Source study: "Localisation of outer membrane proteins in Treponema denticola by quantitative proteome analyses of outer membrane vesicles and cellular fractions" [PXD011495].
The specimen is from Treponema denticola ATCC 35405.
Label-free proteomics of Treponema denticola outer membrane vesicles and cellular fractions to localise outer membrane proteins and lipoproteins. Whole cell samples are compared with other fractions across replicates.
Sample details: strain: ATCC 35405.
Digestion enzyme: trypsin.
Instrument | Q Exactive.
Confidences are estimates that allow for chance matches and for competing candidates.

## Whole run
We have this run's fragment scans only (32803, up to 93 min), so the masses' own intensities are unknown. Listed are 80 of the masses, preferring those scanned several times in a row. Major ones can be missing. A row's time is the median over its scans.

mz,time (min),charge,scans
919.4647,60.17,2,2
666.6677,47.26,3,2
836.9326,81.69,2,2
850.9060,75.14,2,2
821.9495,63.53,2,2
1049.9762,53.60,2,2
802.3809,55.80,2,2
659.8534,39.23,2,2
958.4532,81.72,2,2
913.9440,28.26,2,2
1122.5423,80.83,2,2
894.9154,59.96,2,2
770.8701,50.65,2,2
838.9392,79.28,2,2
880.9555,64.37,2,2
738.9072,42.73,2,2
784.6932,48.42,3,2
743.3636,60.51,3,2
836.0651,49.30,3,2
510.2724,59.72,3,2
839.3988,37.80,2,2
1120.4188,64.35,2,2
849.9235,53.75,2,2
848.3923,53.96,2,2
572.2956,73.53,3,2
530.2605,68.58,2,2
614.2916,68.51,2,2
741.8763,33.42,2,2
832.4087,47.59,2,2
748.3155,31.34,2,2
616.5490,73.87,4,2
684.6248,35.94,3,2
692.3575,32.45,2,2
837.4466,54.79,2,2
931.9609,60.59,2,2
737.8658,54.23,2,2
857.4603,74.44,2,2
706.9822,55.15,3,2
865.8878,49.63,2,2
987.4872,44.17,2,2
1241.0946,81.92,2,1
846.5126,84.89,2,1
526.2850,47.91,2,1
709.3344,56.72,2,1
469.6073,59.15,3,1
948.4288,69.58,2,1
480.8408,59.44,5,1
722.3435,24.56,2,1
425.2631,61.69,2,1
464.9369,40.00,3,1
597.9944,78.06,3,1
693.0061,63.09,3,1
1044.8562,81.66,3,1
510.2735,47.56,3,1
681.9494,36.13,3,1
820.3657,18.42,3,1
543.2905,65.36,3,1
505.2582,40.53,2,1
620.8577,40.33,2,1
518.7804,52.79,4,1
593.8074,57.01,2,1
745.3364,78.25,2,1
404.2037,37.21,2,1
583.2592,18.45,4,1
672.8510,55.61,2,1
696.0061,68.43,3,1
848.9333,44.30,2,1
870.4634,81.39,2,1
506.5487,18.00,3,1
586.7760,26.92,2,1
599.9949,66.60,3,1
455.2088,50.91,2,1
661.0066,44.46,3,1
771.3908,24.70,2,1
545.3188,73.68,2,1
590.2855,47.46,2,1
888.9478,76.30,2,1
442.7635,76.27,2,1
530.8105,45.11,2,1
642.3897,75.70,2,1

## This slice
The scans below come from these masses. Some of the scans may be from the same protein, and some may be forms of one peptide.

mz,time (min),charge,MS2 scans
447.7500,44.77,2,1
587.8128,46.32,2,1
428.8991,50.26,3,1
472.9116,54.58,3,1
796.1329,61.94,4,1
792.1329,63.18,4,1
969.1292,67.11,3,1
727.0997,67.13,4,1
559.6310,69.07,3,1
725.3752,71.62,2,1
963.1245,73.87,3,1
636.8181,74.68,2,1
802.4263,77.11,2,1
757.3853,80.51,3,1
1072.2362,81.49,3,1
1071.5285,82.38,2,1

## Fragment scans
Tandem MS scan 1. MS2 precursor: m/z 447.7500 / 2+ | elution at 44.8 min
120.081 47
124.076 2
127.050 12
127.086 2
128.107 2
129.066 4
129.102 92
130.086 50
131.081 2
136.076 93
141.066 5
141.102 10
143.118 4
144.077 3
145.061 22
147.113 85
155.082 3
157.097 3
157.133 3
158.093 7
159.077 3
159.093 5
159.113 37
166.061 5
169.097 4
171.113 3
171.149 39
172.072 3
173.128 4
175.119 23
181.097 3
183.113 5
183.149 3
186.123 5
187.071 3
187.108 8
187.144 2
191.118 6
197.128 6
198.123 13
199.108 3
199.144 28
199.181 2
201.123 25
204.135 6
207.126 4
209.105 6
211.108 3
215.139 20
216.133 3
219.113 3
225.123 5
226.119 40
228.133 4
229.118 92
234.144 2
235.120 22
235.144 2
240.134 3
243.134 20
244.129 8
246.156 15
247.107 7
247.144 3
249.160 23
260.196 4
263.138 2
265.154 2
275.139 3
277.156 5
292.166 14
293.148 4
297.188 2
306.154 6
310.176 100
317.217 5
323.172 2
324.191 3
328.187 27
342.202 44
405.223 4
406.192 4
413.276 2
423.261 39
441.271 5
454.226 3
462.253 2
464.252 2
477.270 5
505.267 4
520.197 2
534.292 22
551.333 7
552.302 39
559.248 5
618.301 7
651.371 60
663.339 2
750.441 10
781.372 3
Hits: {"GSVVELYK": 0.99}
Fragment ions:
b2-18 127.050
y1-18 129.102
y1-17 130.086
immonium Y 136.076
b2 145.061
y1 147.113
internal SV-28 159.113
internal SV-18 169.097
internal VV-28 171.149
internal SV 187.108
internal VV 199.144
internal VE-28 201.123
internal VE-18 211.108
internal EL-28 215.139
a3 216.133
internal EL-18 225.123
b3-18 226.119
internal VE 229.118
internal EL 243.134
b3 244.129
internal LY-28 249.160
internal LY 277.156
y2-18 292.166
y2-17 293.148
y2 310.176
internal VEL-18 324.191
internal VVE 328.187
internal VEL 342.202
y3 423.261
internal VVEL 441.271
b5-18 454.226
internal VELY 505.267
y4-18 534.292
y4 552.302
y5 651.371
y6 750.441

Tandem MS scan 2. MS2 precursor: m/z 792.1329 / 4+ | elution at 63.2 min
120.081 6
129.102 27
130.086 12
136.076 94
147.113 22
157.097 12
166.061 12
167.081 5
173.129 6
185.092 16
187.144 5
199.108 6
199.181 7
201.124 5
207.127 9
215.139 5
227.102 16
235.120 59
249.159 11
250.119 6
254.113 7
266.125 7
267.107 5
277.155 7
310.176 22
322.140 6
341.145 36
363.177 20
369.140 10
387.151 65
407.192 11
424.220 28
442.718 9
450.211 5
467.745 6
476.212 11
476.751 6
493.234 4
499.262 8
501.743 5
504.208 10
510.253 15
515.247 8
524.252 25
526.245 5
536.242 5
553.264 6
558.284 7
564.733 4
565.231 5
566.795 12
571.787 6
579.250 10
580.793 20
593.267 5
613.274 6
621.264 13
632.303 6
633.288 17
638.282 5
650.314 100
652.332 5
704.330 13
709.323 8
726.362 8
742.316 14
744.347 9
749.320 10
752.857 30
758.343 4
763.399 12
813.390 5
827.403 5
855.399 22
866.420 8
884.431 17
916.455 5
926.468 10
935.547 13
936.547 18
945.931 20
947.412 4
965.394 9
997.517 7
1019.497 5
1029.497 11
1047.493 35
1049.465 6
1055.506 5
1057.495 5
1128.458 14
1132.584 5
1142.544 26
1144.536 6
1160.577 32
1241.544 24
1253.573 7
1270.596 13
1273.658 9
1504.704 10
Hits: {"MKEHSLSAYLIPSSDPHQSEYLPENYK selected as M+2": 0.99}
Fragment ions:
y1-18 129.102
y1-17 130.086
immonium Y 136.076
y1 147.113
internal PS-28 157.097
internal PS-18 167.081
internal SL-28 173.129
internal PS 185.092
internal PE-28 199.108
internal SL 201.124
internal PE 227.102
internal PH 235.120
internal YL-28 249.159
internal HQ 266.125
internal EH 267.107
internal YL 277.155
y2 310.176
internal SAY 322.140
internal PEN 341.145
internal PHQ 363.177
internal PSSD 387.151
y3 424.220
b8^2 442.718
internal PHQS 450.211
internal PENY 504.208
b9-18^2 515.247
b9^2 524.252
b4 526.245
y4 553.264
b10-18^2 571.787
internal PHQSE 579.250
b10^2 580.793
b5 613.274
internal PSSDPH 621.264
y5-18 632.303
y5-17 633.288
y5 650.314
y11^2 704.330
b6 726.362
internal PHQSEY 742.316
y12-17^2 744.347
y12^2 752.857
y6 763.399
b7 813.390
b8-18 866.420
b8 884.431
y7 926.468
y16^2 945.931
a9 1019.497
b9 1047.493
y8 1055.506
a10 1132.584
y9 1142.544
b10 1160.577
y10-17 1253.573
y10 1270.596
b11 1273.658
y12 1504.704

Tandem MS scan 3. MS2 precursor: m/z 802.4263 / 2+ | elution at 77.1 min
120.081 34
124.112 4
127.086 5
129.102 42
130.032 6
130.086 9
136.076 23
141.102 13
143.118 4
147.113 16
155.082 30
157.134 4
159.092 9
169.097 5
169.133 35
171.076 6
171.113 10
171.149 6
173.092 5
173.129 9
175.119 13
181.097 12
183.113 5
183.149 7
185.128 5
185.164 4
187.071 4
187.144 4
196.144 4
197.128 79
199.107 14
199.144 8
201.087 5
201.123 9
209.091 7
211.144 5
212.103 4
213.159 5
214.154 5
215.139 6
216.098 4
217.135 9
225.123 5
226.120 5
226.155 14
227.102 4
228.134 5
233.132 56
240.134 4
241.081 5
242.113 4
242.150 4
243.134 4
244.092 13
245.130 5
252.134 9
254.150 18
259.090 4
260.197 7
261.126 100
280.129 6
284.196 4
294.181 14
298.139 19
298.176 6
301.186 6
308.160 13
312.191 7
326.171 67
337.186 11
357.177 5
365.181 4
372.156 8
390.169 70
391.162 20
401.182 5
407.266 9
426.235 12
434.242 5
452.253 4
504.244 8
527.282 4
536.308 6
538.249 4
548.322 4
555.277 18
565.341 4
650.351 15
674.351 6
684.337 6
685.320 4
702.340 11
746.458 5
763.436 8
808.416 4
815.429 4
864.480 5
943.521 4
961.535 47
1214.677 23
Hits: {"M[+15.9949]LEPGVPTINEFLK": 0.99}
Fragment ions:
immonium F 120.081
y1-18 129.102
y1-17 130.086
y1 147.113
b2-64 197.128
a2 233.132
internal PGV 254.150
y2 260.197
b2 261.126
internal PTI-18 294.181
internal VPT 298.176
internal PTI 312.191
b3-64 326.171
internal INE 357.177
b3-18 372.156
b3 390.169
internal NEF 391.162
y3 407.266
internal PTIN 426.235
internal PGVPT 452.253
internal INEF 504.244
y4 536.308
internal PTINE 555.277
y5 650.351
internal PTINEF 702.340
y6 763.436
y7 864.480
y8-18 943.521
y8 961.535
y11 1214.677

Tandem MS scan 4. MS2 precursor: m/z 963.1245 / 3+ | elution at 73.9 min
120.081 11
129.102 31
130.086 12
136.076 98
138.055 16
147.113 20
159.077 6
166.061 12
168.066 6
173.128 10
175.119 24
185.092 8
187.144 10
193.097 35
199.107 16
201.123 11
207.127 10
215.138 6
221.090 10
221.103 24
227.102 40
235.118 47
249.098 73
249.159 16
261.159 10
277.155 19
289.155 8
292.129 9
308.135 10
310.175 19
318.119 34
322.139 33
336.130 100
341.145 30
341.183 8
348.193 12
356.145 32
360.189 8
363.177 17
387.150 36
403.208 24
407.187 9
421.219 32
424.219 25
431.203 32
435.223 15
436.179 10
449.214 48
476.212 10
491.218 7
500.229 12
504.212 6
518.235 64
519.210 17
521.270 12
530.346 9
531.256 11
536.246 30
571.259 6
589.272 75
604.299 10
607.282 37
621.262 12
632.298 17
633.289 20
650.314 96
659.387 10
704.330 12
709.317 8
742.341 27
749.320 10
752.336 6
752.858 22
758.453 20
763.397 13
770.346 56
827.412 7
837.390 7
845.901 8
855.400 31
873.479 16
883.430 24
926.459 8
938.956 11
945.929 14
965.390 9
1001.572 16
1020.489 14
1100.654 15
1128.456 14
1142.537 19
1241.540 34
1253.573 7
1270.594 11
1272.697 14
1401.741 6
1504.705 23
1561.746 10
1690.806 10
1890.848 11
Hits: no confident match

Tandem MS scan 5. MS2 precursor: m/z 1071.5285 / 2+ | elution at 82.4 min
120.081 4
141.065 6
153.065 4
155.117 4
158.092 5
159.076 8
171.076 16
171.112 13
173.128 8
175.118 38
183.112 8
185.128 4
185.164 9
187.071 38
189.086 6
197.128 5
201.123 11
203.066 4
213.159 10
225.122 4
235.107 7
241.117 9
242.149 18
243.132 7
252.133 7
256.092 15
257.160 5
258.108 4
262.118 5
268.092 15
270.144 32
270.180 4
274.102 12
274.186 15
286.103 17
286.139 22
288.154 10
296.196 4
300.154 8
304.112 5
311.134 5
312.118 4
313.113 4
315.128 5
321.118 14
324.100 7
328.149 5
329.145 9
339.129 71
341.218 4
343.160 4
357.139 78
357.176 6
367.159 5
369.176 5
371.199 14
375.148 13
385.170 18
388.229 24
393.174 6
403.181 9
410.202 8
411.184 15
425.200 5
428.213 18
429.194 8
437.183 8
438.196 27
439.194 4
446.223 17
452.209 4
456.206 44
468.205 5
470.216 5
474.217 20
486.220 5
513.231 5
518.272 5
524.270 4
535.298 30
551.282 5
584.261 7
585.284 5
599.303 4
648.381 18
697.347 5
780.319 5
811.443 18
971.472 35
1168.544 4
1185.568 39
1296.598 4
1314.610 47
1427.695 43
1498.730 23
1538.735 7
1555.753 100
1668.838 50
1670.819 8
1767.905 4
Hits: {"ADSTVIGALEDVC[+57.0215]YLFNVR": 0.99}
Fragment ions:
immonium F 120.081
y1-17 158.092
a2 159.076
internal ST-18 171.076
internal IG 171.112
internal TV-28 173.128
y1 175.118
internal TV-18 183.112
internal AL 185.128
internal VI-28 185.164
b2 187.071
internal ST 189.086
internal TV 201.123
internal DS 203.066
internal VI 213.159
internal LE-18 225.122
internal IGA 242.149
internal LE 243.132
b3-18 256.092
y2-17 257.160
internal FN 262.118
internal STV-18 270.144
internal VIG 270.180
b3 274.102
y2 274.186
internal DST-18 286.103
internal STV 288.154
internal DST 304.112
internal C[+57.0215]Y 324.100
internal VIGA 341.218
b4-18 357.139
y3-17 371.199
b4 375.148
y3 388.229
internal DSTV 403.181
internal ALED 429.194
internal C[+57.0215]YL 437.183
a5 446.223
b5-18 456.206
b5 474.217
y4-17 518.272
y4 535.298
y5 648.381
b8-18 697.347
y6 811.443
y7 971.472
y9-17 1168.544
y9 1185.568
y10-18 1296.598
y10 1314.610
y11 1427.695
y12 1498.730
y13-17 1538.735
y13 1555.753
y14 1668.838
y15 1767.905

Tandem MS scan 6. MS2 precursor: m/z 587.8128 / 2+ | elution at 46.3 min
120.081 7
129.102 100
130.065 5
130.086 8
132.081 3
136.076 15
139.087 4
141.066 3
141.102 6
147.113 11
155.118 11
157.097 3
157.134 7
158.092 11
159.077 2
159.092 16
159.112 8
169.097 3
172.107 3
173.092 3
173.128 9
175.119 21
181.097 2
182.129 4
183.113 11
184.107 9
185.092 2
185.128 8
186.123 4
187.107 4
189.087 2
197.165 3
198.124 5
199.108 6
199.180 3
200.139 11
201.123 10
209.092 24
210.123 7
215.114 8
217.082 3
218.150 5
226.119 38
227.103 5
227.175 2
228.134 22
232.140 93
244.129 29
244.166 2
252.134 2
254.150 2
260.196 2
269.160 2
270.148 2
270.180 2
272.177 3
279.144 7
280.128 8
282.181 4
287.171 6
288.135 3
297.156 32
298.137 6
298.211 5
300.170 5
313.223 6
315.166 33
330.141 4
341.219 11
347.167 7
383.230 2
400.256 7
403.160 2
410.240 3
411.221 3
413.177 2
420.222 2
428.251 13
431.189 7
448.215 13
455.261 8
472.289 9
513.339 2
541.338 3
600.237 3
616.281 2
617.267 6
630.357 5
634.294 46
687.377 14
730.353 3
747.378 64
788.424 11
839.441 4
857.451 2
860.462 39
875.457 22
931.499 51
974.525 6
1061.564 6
Hits: {"DKAILWTDGR": 0.99}
Fragment ions:
internal AI-28 157.134
y1-17 158.092
immonium W 159.092
y1 175.119
internal AI 185.128
internal TD-28 189.087
internal IL-28 199.180
internal KA 200.139
y2-17 215.114
internal TD 217.082
b2-18 226.119
b2-17 227.103
internal IL 227.175
y2 232.140
b2 244.129
internal LW-28 272.177
a3 287.171
internal WT 288.135
b3-18 297.156
b3-17 298.137
internal AIL 298.211
internal LW 300.170
internal KAI 313.223
b3 315.166
y3-17 330.141
y3 347.167
a4 400.256
internal WTD 403.160
b4-18 410.240
b4-17 411.221
b4 428.251
y4-17 431.189
y4 448.215
a5 513.339
b5 541.338
y5-18 616.281
y5-17 617.267
y5 634.294
y6-17 730.353
y6 747.378
y7 860.462
y8 931.499

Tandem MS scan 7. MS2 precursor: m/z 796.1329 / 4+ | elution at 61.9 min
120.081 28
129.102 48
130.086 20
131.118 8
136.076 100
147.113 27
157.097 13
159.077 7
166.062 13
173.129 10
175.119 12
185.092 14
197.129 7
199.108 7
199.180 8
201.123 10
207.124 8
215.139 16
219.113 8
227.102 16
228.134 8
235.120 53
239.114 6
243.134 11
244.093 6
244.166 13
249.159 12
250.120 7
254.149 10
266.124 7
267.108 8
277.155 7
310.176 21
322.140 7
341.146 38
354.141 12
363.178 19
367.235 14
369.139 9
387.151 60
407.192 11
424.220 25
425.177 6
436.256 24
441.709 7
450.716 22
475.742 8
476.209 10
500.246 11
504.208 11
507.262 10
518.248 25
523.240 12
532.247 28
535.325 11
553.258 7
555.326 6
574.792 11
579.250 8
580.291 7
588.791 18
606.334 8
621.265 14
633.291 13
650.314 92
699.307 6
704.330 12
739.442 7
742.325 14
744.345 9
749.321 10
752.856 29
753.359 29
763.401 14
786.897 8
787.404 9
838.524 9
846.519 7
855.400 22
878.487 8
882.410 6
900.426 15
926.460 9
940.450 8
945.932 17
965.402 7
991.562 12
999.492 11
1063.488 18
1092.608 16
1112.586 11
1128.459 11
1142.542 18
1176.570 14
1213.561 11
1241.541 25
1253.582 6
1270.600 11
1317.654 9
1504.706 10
Hits: {"M[+15.9949]KEHSLSAYLIPSSDPHQSEYLPENYK selected as M+2": 0.95}
Fragment ions:
y1-18 129.102
y1-17 130.086
immonium Y 136.076
y1 147.113
y2 310.176
internal SAY 322.140
internal PEN 341.146
internal EHS 354.141
internal PHQ 363.178
internal PSSD 387.151
y3-17 407.192
y3 424.220
b8-18^2 441.709
b8^2 450.716
internal PENY 504.208
b9-18^2 523.240
b9^2 532.247
y4 553.258
internal PHQSE 579.250
b10^2 588.791
internal PSSDPH 621.265
y5-17 633.291
y5 650.314
y11^2 704.330
y12-17^2 744.345
y12^2 752.856
y12^2 iso1 753.359
y6 763.401
b8-18 882.410
b8 900.426
y7 926.460
y16^2 945.932
b9-64 999.492
b9 1063.488
y9 1142.542
b10 1176.570
y10 1270.600
y12 1504.706

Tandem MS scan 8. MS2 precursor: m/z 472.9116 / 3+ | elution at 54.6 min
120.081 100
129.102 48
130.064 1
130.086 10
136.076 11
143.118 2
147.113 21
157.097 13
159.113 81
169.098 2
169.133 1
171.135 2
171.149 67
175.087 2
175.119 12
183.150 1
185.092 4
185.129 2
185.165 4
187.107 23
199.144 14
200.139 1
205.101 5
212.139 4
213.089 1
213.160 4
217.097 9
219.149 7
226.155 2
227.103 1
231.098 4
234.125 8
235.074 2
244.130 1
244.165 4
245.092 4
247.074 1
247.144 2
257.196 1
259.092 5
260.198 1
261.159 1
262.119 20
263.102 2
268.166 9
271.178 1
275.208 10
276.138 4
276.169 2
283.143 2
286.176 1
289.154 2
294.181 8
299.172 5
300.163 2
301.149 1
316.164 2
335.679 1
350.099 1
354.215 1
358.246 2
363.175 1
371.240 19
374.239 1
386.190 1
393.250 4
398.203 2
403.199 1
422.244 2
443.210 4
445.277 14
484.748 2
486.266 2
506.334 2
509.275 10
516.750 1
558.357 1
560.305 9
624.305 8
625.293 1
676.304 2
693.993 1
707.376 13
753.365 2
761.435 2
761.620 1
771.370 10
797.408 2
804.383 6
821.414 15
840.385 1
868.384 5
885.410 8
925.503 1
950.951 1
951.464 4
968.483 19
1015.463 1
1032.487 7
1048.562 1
Hits: {"VVSVFNFDSM[+15.9949]KK": 0.99}
Fragment ions:
immonium F 120.081
y1-18 129.102
y1-17 130.086
y1 147.113
a2 171.149
b2 199.144
y2-18 257.196
b3-18 268.166
y2 275.208
b3 286.176
internal DSM[+15.9949] 350.099
y3-64 358.246
y6^2 386.190
y3 422.244
y7^2 443.210
y4-64 445.277
y8-64^2 484.748
y4 509.275
y8^2 516.750
y5-64 560.305
y5 624.305
y6-64 707.376
y6-18 753.365
y6 771.370
y7-64 821.414
y7-17 868.384
y7 885.410
y8-64 968.483
y8-17 1015.463
y8 1032.487

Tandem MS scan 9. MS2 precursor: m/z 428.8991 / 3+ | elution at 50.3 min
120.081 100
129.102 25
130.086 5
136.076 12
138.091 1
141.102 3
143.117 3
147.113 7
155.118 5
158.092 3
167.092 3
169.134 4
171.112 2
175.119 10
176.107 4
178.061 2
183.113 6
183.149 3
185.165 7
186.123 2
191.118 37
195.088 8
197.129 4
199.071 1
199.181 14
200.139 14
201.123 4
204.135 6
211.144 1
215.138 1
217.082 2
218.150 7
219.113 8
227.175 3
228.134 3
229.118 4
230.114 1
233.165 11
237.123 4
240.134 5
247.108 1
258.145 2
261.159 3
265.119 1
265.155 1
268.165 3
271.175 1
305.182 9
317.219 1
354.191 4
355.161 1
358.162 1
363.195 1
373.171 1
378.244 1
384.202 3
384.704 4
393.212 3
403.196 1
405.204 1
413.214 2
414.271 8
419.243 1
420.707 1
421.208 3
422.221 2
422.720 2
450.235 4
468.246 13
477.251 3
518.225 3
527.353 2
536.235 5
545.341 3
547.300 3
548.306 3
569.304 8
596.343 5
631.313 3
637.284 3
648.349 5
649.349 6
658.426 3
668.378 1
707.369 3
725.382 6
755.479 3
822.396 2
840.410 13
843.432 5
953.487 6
Hits: {"AFILDEKYTGK": 0.99}
Fragment ions:
immonium F 120.081
y1-18 129.102
y1-17 130.086
immonium Y 136.076
y1 147.113
y2-18 186.123
a2 191.118
internal IL-28 199.181
internal LD-28 201.123
y2 204.135
b2 219.113
internal IL 227.175
internal LD 229.118
internal FI-28 233.165
internal YT-28 237.123
internal EK-18 240.134
internal YT-18 247.108
internal EK 258.145
internal FI 261.159
internal YT 265.119
y3 305.182
y6-18^2 354.191
internal DEK-18 355.161
internal LDE 358.162
y6^2 363.195
internal DEK 373.171
internal KYT 393.212
internal EKY-18 403.196
y7^2 420.707
internal EKY 421.208
y4-18 450.235
y4 468.246
y8^2 477.251
internal DEKY 536.235
y5 596.343
y6-18 707.369
y6 725.382
y7-18 822.396
y7 840.410
y8 953.487

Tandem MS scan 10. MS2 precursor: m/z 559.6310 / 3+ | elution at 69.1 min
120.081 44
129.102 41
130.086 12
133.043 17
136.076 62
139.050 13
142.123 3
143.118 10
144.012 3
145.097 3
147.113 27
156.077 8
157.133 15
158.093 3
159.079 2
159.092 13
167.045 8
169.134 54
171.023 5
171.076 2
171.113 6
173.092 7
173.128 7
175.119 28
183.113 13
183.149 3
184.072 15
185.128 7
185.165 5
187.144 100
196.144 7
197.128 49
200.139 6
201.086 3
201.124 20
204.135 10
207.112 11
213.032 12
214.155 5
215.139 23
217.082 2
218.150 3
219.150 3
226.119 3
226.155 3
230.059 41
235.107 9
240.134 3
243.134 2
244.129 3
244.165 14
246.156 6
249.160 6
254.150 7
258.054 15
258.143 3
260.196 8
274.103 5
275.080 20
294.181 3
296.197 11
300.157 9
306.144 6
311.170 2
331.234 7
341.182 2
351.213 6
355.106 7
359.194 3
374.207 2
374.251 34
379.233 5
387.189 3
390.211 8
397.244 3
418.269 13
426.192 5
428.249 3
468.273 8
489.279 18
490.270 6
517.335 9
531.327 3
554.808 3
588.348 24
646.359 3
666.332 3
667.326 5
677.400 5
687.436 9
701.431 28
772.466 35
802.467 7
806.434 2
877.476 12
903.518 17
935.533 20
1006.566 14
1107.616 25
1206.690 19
Hits: {"C[+57.0215]NPVVTAYALVDKAR": 0.99}
Fragment ions:
a1 133.043
immonium Y 136.076
y1-17 158.093
y1 175.119
y2 246.156
b2-17 258.054
b2 275.080
internal PVV 296.197
internal AYA 306.144
internal NPV 311.170
b3-17 355.106
y3 374.251
internal PVVT 397.244
y8^2 468.273
y4 489.279
y5 588.348
y6 701.431
y7 772.466
y8 935.533
y9 1006.566
y10 1107.616
y11 1206.690

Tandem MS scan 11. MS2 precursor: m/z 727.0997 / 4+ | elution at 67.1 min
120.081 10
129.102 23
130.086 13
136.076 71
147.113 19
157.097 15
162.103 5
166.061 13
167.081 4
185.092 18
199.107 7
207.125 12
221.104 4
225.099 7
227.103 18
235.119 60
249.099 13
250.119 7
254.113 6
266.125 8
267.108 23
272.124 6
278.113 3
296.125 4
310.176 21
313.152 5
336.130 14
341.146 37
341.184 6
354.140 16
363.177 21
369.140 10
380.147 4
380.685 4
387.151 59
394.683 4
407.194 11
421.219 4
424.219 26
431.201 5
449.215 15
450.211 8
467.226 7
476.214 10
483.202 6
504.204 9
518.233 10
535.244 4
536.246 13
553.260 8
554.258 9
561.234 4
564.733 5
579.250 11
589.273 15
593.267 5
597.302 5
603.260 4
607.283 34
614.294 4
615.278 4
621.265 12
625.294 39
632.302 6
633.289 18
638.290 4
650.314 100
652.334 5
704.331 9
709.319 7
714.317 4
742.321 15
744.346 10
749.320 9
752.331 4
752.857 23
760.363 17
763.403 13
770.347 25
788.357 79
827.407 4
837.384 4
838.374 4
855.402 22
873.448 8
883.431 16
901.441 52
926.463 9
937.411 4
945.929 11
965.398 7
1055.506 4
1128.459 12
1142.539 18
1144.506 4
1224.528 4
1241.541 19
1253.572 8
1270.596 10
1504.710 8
Hits: {"EHSLSAYLIPSSDPHQSEYLPENYK selected as M+1": 0.99}
Fragment ions:
y1-18 129.102
y1-17 130.086
immonium Y 136.076
y1 147.113
internal PS-28 157.097
internal PS-18 167.081
internal PS 185.092
internal PE-28 199.107
internal PH-28 207.125
internal HS 225.099
internal PE 227.103
internal PH 235.119
b2-18 249.099
internal NY-28 250.119
internal PSS-18 254.113
internal HQ 266.125
b2 267.108
internal PSS 272.124
internal NY 278.113
y2 310.176
b6^2 313.152
b3-18 336.130
internal PEN 341.146
b3 354.140
internal PHQ 363.177
internal SEY 380.147
internal PSSD 387.151
b7^2 394.683
y3-17 407.194
y3 424.219
b4-18 449.215
internal PHQS 450.211
b4 467.226
b5-18 536.246
y4 553.260
b5 554.258
internal PHQSE 579.250
a6 597.302
b6-18 607.283
internal PSSDPH 621.265
b6 625.294
y5-18 632.302
y5-17 633.289
y5 650.314
y11^2 704.331
internal PHQSEY 742.321
y12-17^2 744.346
y12^2 752.857
a7 760.363
y6 763.403
b7-18 770.347
b7 788.357
a8 873.448
b8-18 883.431
b8 901.441
y7 926.463
y16-17^2 937.411
y16^2 945.929
y8 1055.506
y9 1142.539
y10-17 1253.572
y10 1270.596
y12 1504.710

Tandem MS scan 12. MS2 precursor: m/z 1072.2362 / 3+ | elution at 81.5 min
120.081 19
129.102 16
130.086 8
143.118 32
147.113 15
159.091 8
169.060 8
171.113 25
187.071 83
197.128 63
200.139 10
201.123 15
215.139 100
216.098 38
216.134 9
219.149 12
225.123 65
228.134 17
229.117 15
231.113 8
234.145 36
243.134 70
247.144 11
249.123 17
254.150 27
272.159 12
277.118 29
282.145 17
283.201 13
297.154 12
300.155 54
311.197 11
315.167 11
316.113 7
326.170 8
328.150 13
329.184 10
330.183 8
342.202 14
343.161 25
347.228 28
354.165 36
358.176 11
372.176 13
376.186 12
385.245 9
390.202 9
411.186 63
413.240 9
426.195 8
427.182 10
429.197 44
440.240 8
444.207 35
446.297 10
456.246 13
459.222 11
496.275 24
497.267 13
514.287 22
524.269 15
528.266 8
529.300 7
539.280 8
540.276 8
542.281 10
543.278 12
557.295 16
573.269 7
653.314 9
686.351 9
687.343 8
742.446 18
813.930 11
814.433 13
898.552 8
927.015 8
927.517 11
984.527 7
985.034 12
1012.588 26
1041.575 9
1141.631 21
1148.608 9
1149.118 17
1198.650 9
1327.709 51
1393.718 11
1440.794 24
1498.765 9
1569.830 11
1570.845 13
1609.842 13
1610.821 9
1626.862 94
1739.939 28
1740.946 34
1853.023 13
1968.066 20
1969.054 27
Hits: {"ELEGIEFVTNIDLIGEIWENRPQAVLSK selected as M+2": 0.90, "ELEGIEFVTN[+0.9840]IDLIGEIWENRPQAVLSK selected as M+1": 0.05}
Either deamidation, or the instrument picked a heavier isotope.
Fragment ions (top candidate):
immonium F 120.081
y1-18 129.102
y1-17 130.086
internal GI-28 143.118
y1 147.113
immonium W 159.091
internal EG-18 169.060
internal GI 171.113
internal EG 187.071
internal NI-28 200.139
internal VT 201.123
a2 215.139
internal TN 216.098
y2-18 216.134
internal FV-28 219.149
b2-18 225.123
internal NI 228.134
internal ID 229.117
y2 234.145
b2 243.134
internal FV 247.144
internal EF-28 249.123
internal EF 277.118
internal LEG-18 282.145
internal PQA 297.154
internal LEG 300.155
internal VTN 315.167
internal TNI 329.184
internal IDL 342.202
internal NID 343.161
y3 347.228
b3-18 354.165
internal EFV-18 358.176
b3 372.176
internal EFV 376.186
internal IEF 390.202
b4-18 411.186
internal LEGI 413.240
b4 429.197
internal TNID 444.207
y4 446.297
internal NIDL 456.246
a5 514.287
b5-18 524.269
b5 542.281
b6-18 653.314
y7 742.446
y14^2 813.930
y14^2 iso1 814.433
y8 898.552
y16^2 927.015
y16^2 iso1 927.517
y17^2 984.527
y17^2 iso1 985.034
y9 1012.588
y10 1141.631
y20^2 1148.608
y20^2 iso1 1149.118
y11 1327.709
y12 1440.794
y13 1569.830
y13 iso1 1570.845
y14-17 1609.842
y14 1626.862
y15 1739.939
y15 iso1 1740.946
y16 1853.023
y17 1968.066
y17 iso1 1969.054

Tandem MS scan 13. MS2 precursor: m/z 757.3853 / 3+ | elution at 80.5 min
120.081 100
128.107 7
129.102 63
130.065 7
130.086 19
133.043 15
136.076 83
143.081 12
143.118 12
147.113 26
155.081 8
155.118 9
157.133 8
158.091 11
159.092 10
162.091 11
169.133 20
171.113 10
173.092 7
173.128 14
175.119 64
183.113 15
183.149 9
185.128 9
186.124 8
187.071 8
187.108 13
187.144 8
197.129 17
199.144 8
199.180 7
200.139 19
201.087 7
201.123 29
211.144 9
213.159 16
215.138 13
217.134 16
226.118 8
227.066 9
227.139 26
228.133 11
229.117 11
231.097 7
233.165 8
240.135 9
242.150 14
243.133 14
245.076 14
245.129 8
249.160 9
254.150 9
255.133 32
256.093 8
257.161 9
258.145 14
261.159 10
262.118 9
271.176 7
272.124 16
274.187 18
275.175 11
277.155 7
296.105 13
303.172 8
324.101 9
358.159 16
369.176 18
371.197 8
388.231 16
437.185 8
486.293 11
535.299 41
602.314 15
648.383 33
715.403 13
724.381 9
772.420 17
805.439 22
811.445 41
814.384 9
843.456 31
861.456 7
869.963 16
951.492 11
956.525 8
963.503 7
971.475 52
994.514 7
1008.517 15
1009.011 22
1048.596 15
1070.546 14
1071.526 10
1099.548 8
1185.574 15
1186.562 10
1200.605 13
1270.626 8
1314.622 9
Compared with scan 5, this peptide measures about 128.09 Da heavier. Shared peaks include that scan's y2, y3, y4, y5, y6, y7, y9 and y10. Shifted by that mass: scan 5's b5 to 602.314 (b6 here).
Hits: {"KADSTVIGALEDVC[+57.0215]YLFNVR": 0.99}
Fragment ions:
immonium F 120.081
immonium C(cam) 133.043
immonium Y 136.076
internal IG-28 143.118
internal AL-28 157.133
y1-17 158.091
internal IG 171.113
internal TV-28 173.128
y1 175.119
b2-17 183.113
internal AL 185.128
internal AD 187.071
b2 200.139
internal TV 201.123
internal VI 213.159
internal LE-28 215.138
internal ED-18 227.066
internal LF-28 233.165
internal IGA 242.150
internal LE 243.133
internal ED 245.076
internal YL-28 249.160
y2-17 257.161
internal LF 261.159
internal FN 262.118
y2 274.187
internal YL 277.155
internal C[+57.0215]Y-28 296.105
internal C[+57.0215]Y 324.101
internal LED 358.159
y3 388.231
internal C[+57.0215]YL 437.185
y4 535.299
b6 602.314
y5 648.383
b7 715.403
b8 772.420
y6 811.445
b9 843.456
y7 971.475
y8 1070.546
y19^2 1071.526
y9 1185.574
b12 1200.605
y10 1314.622

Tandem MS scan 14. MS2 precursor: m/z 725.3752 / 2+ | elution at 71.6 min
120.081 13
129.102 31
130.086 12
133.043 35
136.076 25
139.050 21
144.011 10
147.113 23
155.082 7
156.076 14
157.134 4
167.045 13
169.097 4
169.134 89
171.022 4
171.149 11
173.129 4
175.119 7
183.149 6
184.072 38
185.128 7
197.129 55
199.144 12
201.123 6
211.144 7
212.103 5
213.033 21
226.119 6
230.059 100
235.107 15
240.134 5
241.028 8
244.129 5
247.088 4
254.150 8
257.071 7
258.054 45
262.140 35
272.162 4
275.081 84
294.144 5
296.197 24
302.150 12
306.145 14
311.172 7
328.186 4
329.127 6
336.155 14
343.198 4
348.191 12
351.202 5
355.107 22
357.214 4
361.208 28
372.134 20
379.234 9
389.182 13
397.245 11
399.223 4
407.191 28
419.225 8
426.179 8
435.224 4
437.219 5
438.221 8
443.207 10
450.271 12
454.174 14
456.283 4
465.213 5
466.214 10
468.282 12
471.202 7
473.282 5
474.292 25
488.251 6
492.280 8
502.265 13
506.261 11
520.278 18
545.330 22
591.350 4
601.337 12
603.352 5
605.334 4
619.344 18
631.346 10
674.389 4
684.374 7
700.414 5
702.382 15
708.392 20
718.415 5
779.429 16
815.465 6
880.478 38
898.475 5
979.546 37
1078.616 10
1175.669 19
Compared with scan 10, this peptide measures about 227.14 Da lighter. Recurring here: that scan's b2. Shifted by that mass: scan 10's y3 to 147.113 (y1 here), y4 to 262.140 (y2 here), y5 to 361.208 (y3 here), y6 to 474.292 (y4 here), y7 to 545.330 (y5 here).
Hits: {"C[+57.0215]NPVVTAYALVDK": 0.99}
Fragment ions:
y1-18 129.102
y1-17 130.086
a1 133.043
immonium Y 136.076
y1 147.113
y2-18 244.129
a2 247.088
internal VTA-18 254.150
b2-18 257.071
b2-17 258.054
y2 262.140
internal VTA 272.162
b2 275.081
internal PVV 296.197
internal AYA 306.145
internal NPV 311.172
internal LVD 328.186
internal TAY 336.155
y3-18 343.198
internal YAL 348.191
b3-17 355.107
y3 361.208
b3 372.134
internal PVVT 397.245
internal ALVD 399.223
internal TAYA 407.191
internal VTAY 435.224
a4 443.207
b4-17 454.174
y4-18 456.283
internal PVVTA 468.282
b4 471.202
y4 474.292
y5 545.330
internal PVVTAY 631.346
y6 708.392
y7 779.429
y8 880.478
y9 979.546
y10 1078.616
y11 1175.669

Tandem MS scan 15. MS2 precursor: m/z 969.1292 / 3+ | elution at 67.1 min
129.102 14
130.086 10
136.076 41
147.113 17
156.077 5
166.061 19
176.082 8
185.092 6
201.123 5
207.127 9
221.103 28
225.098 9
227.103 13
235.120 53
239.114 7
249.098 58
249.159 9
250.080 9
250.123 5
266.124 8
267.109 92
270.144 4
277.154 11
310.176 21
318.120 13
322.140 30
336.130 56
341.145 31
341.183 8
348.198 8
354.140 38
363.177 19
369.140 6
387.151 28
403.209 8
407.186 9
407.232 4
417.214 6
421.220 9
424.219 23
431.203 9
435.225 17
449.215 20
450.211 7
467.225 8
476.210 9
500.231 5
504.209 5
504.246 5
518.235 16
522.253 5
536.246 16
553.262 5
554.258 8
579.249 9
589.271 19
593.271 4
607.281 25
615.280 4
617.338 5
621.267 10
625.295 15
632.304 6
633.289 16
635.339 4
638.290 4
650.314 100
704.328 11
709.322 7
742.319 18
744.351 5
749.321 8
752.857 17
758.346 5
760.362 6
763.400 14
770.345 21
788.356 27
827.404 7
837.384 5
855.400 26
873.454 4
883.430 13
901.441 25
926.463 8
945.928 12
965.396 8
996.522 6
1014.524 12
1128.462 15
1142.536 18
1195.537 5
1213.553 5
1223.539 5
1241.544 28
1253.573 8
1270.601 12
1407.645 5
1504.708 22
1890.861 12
Hits: {"EHSLSAYLIPSSDPHQSEYLPENYK selected as M+1": 0.99}
Fragment ions:
y1-18 129.102
y1-17 130.086
immonium Y 136.076
y1 147.113
internal PS 185.092
internal SL 201.123
internal HS 225.098
internal PE 227.103
internal PH 235.120
a2 239.114
b2-18 249.098
internal YL-28 249.159
internal HQ 266.124
b2 267.109
internal YL 277.154
y2 310.176
internal SAY 322.140
b3-18 336.130
internal PEN 341.145
b3 354.140
internal PHQ 363.177
internal PSSD 387.151
y3 424.219
internal LSAY 435.225
b4-18 449.215
internal PHQS 450.211
b4 467.225
internal PENY 504.209
b5-18 536.246
y4 553.262
b5 554.258
internal PHQSE 579.249
b6-18 607.281
internal PSSDPH 621.267
b6 625.295
y5-18 632.304
y5-17 633.289
y5 650.314
y11^2 704.328
internal PHQSEY 742.319
y12^2 752.857
a7 760.362
y6 763.400
b7-18 770.345
b7 788.356
b8-18 883.430
b8 901.441
y7 926.463
y16^2 945.928
b9-18 996.522
b9 1014.524
y9 1142.536
y10-17 1253.573
y10 1270.601
y11 1407.645
y12 1504.708
y16 1890.861

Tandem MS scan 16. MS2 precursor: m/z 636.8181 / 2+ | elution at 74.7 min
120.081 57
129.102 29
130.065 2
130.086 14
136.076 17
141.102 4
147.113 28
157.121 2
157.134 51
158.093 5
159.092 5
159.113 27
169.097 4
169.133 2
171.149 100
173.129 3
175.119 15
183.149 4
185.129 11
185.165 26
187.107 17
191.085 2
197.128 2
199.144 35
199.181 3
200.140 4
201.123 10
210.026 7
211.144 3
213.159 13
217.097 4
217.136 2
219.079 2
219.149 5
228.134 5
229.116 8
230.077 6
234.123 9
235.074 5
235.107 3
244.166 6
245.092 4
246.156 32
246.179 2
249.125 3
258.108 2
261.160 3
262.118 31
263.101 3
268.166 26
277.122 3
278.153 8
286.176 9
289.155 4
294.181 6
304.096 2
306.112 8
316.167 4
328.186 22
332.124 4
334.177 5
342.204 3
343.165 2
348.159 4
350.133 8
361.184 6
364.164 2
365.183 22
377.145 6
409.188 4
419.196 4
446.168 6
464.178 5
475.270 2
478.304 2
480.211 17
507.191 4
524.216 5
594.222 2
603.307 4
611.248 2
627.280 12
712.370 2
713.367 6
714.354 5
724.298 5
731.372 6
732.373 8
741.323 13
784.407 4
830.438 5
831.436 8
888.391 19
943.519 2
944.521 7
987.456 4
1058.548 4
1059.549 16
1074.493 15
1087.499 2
Against scan 8, this peptide measures about 144.09 Da lighter. Shared peaks include scan 8's b2, b3 and y1. Shifted by that mass: that scan's y3 to 278.153 (y2 here), y4 to 365.183 (y3 here), y5 to 480.211 (y4 here), y6 to 627.280 (y5 here), y7 to 741.323 (y6 here).
Hits: {"VVSVFNFDSMK": 0.99}
Fragment ions:
immonium F 120.081
y1-18 129.102
y1-17 130.086
y1 147.113
a2 171.149
b2 199.144
b3-18 268.166
y2 278.153
b3 286.176
internal SVF-18 316.167
internal FDS-18 332.124
internal SVF 334.177
y3-17 348.159
internal FDS 350.133
y3 365.183
internal NFD 377.145
internal FNF 409.188
internal NFDS 464.178
y4 480.211
internal FNFD 524.216
y5 627.280
y6-17 724.298
y6 741.323
y7 888.391
y8 987.456
y9 1074.493
Further peaks fit a co-eluting peptide: IVDLVQELDAR, 2+, precursor 635.85. Ions: y1 175.119, b2 213.159, y2 246.156, b3 328.186, y3 361.184, y5 603.307, y6 731.372, y7 830.438, y8 943.519, y9 1058.548

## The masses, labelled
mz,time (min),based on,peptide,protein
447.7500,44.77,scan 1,GSVVELYK,"Peptidase, M24 family protein (Q73MM6)"
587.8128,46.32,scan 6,DKAILWTDGR,"Peptidase, M24 family protein (Q73MM6)"
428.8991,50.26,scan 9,AFILDEKYTGK,"Peptidase, M24 family protein (Q73MM6)"
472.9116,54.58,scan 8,VVSVFNFDSM[+15.9949]KK,"Peptidase, M24 family protein (Q73MM6)"
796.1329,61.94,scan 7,M[+15.9949]KEHSLSAYLIPSSDPHQSEYLPENYK selected as M+2,"Peptidase, M24 family protein (Q73MM6)"
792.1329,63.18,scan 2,MKEHSLSAYLIPSSDPHQSEYLPENYK selected as M+2,"Peptidase, M24 family protein (Q73MM6)"
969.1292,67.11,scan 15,EHSLSAYLIPSSDPHQSEYLPENYK selected as M+1,"Peptidase, M24 family protein (Q73MM6)"
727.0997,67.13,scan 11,EHSLSAYLIPSSDPHQSEYLPENYK selected as M+1,"Peptidase, M24 family protein (Q73MM6)"
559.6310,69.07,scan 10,C[+57.0215]NPVVTAYALVDKAR,"Peptidase, M24 family protein (Q73MM6)"
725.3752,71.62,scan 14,C[+57.0215]NPVVTAYALVDK,"Peptidase, M24 family protein (Q73MM6)"
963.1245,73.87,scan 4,unknown,-
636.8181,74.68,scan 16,VVSVFNFDSMK,"Peptidase, M24 family protein (Q73MM6)"
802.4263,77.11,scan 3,M[+15.9949]LEPGVPTINEFLK,"Peptidase, M24 family protein (Q73MM6)"
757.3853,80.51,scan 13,KADSTVIGALEDVC[+57.0215]YLFNVR,"Peptidase, M24 family protein (Q73MM6)"
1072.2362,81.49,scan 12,ELEGIEFVTNIDLIGEIWENRPQAVLSK selected as M+2,"Peptidase, M24 family protein (Q73MM6)"
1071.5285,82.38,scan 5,ADSTVIGALEDVC[+57.0215]YLFNVR,"Peptidase, M24 family protein (Q73MM6)"

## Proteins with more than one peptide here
- Scans 1, 2, 3, 5, 6, 7, 8, 9, 10, 11, 12, 13, 14, 15 and 16: 13 peptides of Peptidase, M24 family protein (TDE_1482, Q73MM6). These scans cover residues 14-40, 60-69, 80-101, 116-166, 183-202 and 208-222 of its 585 residues.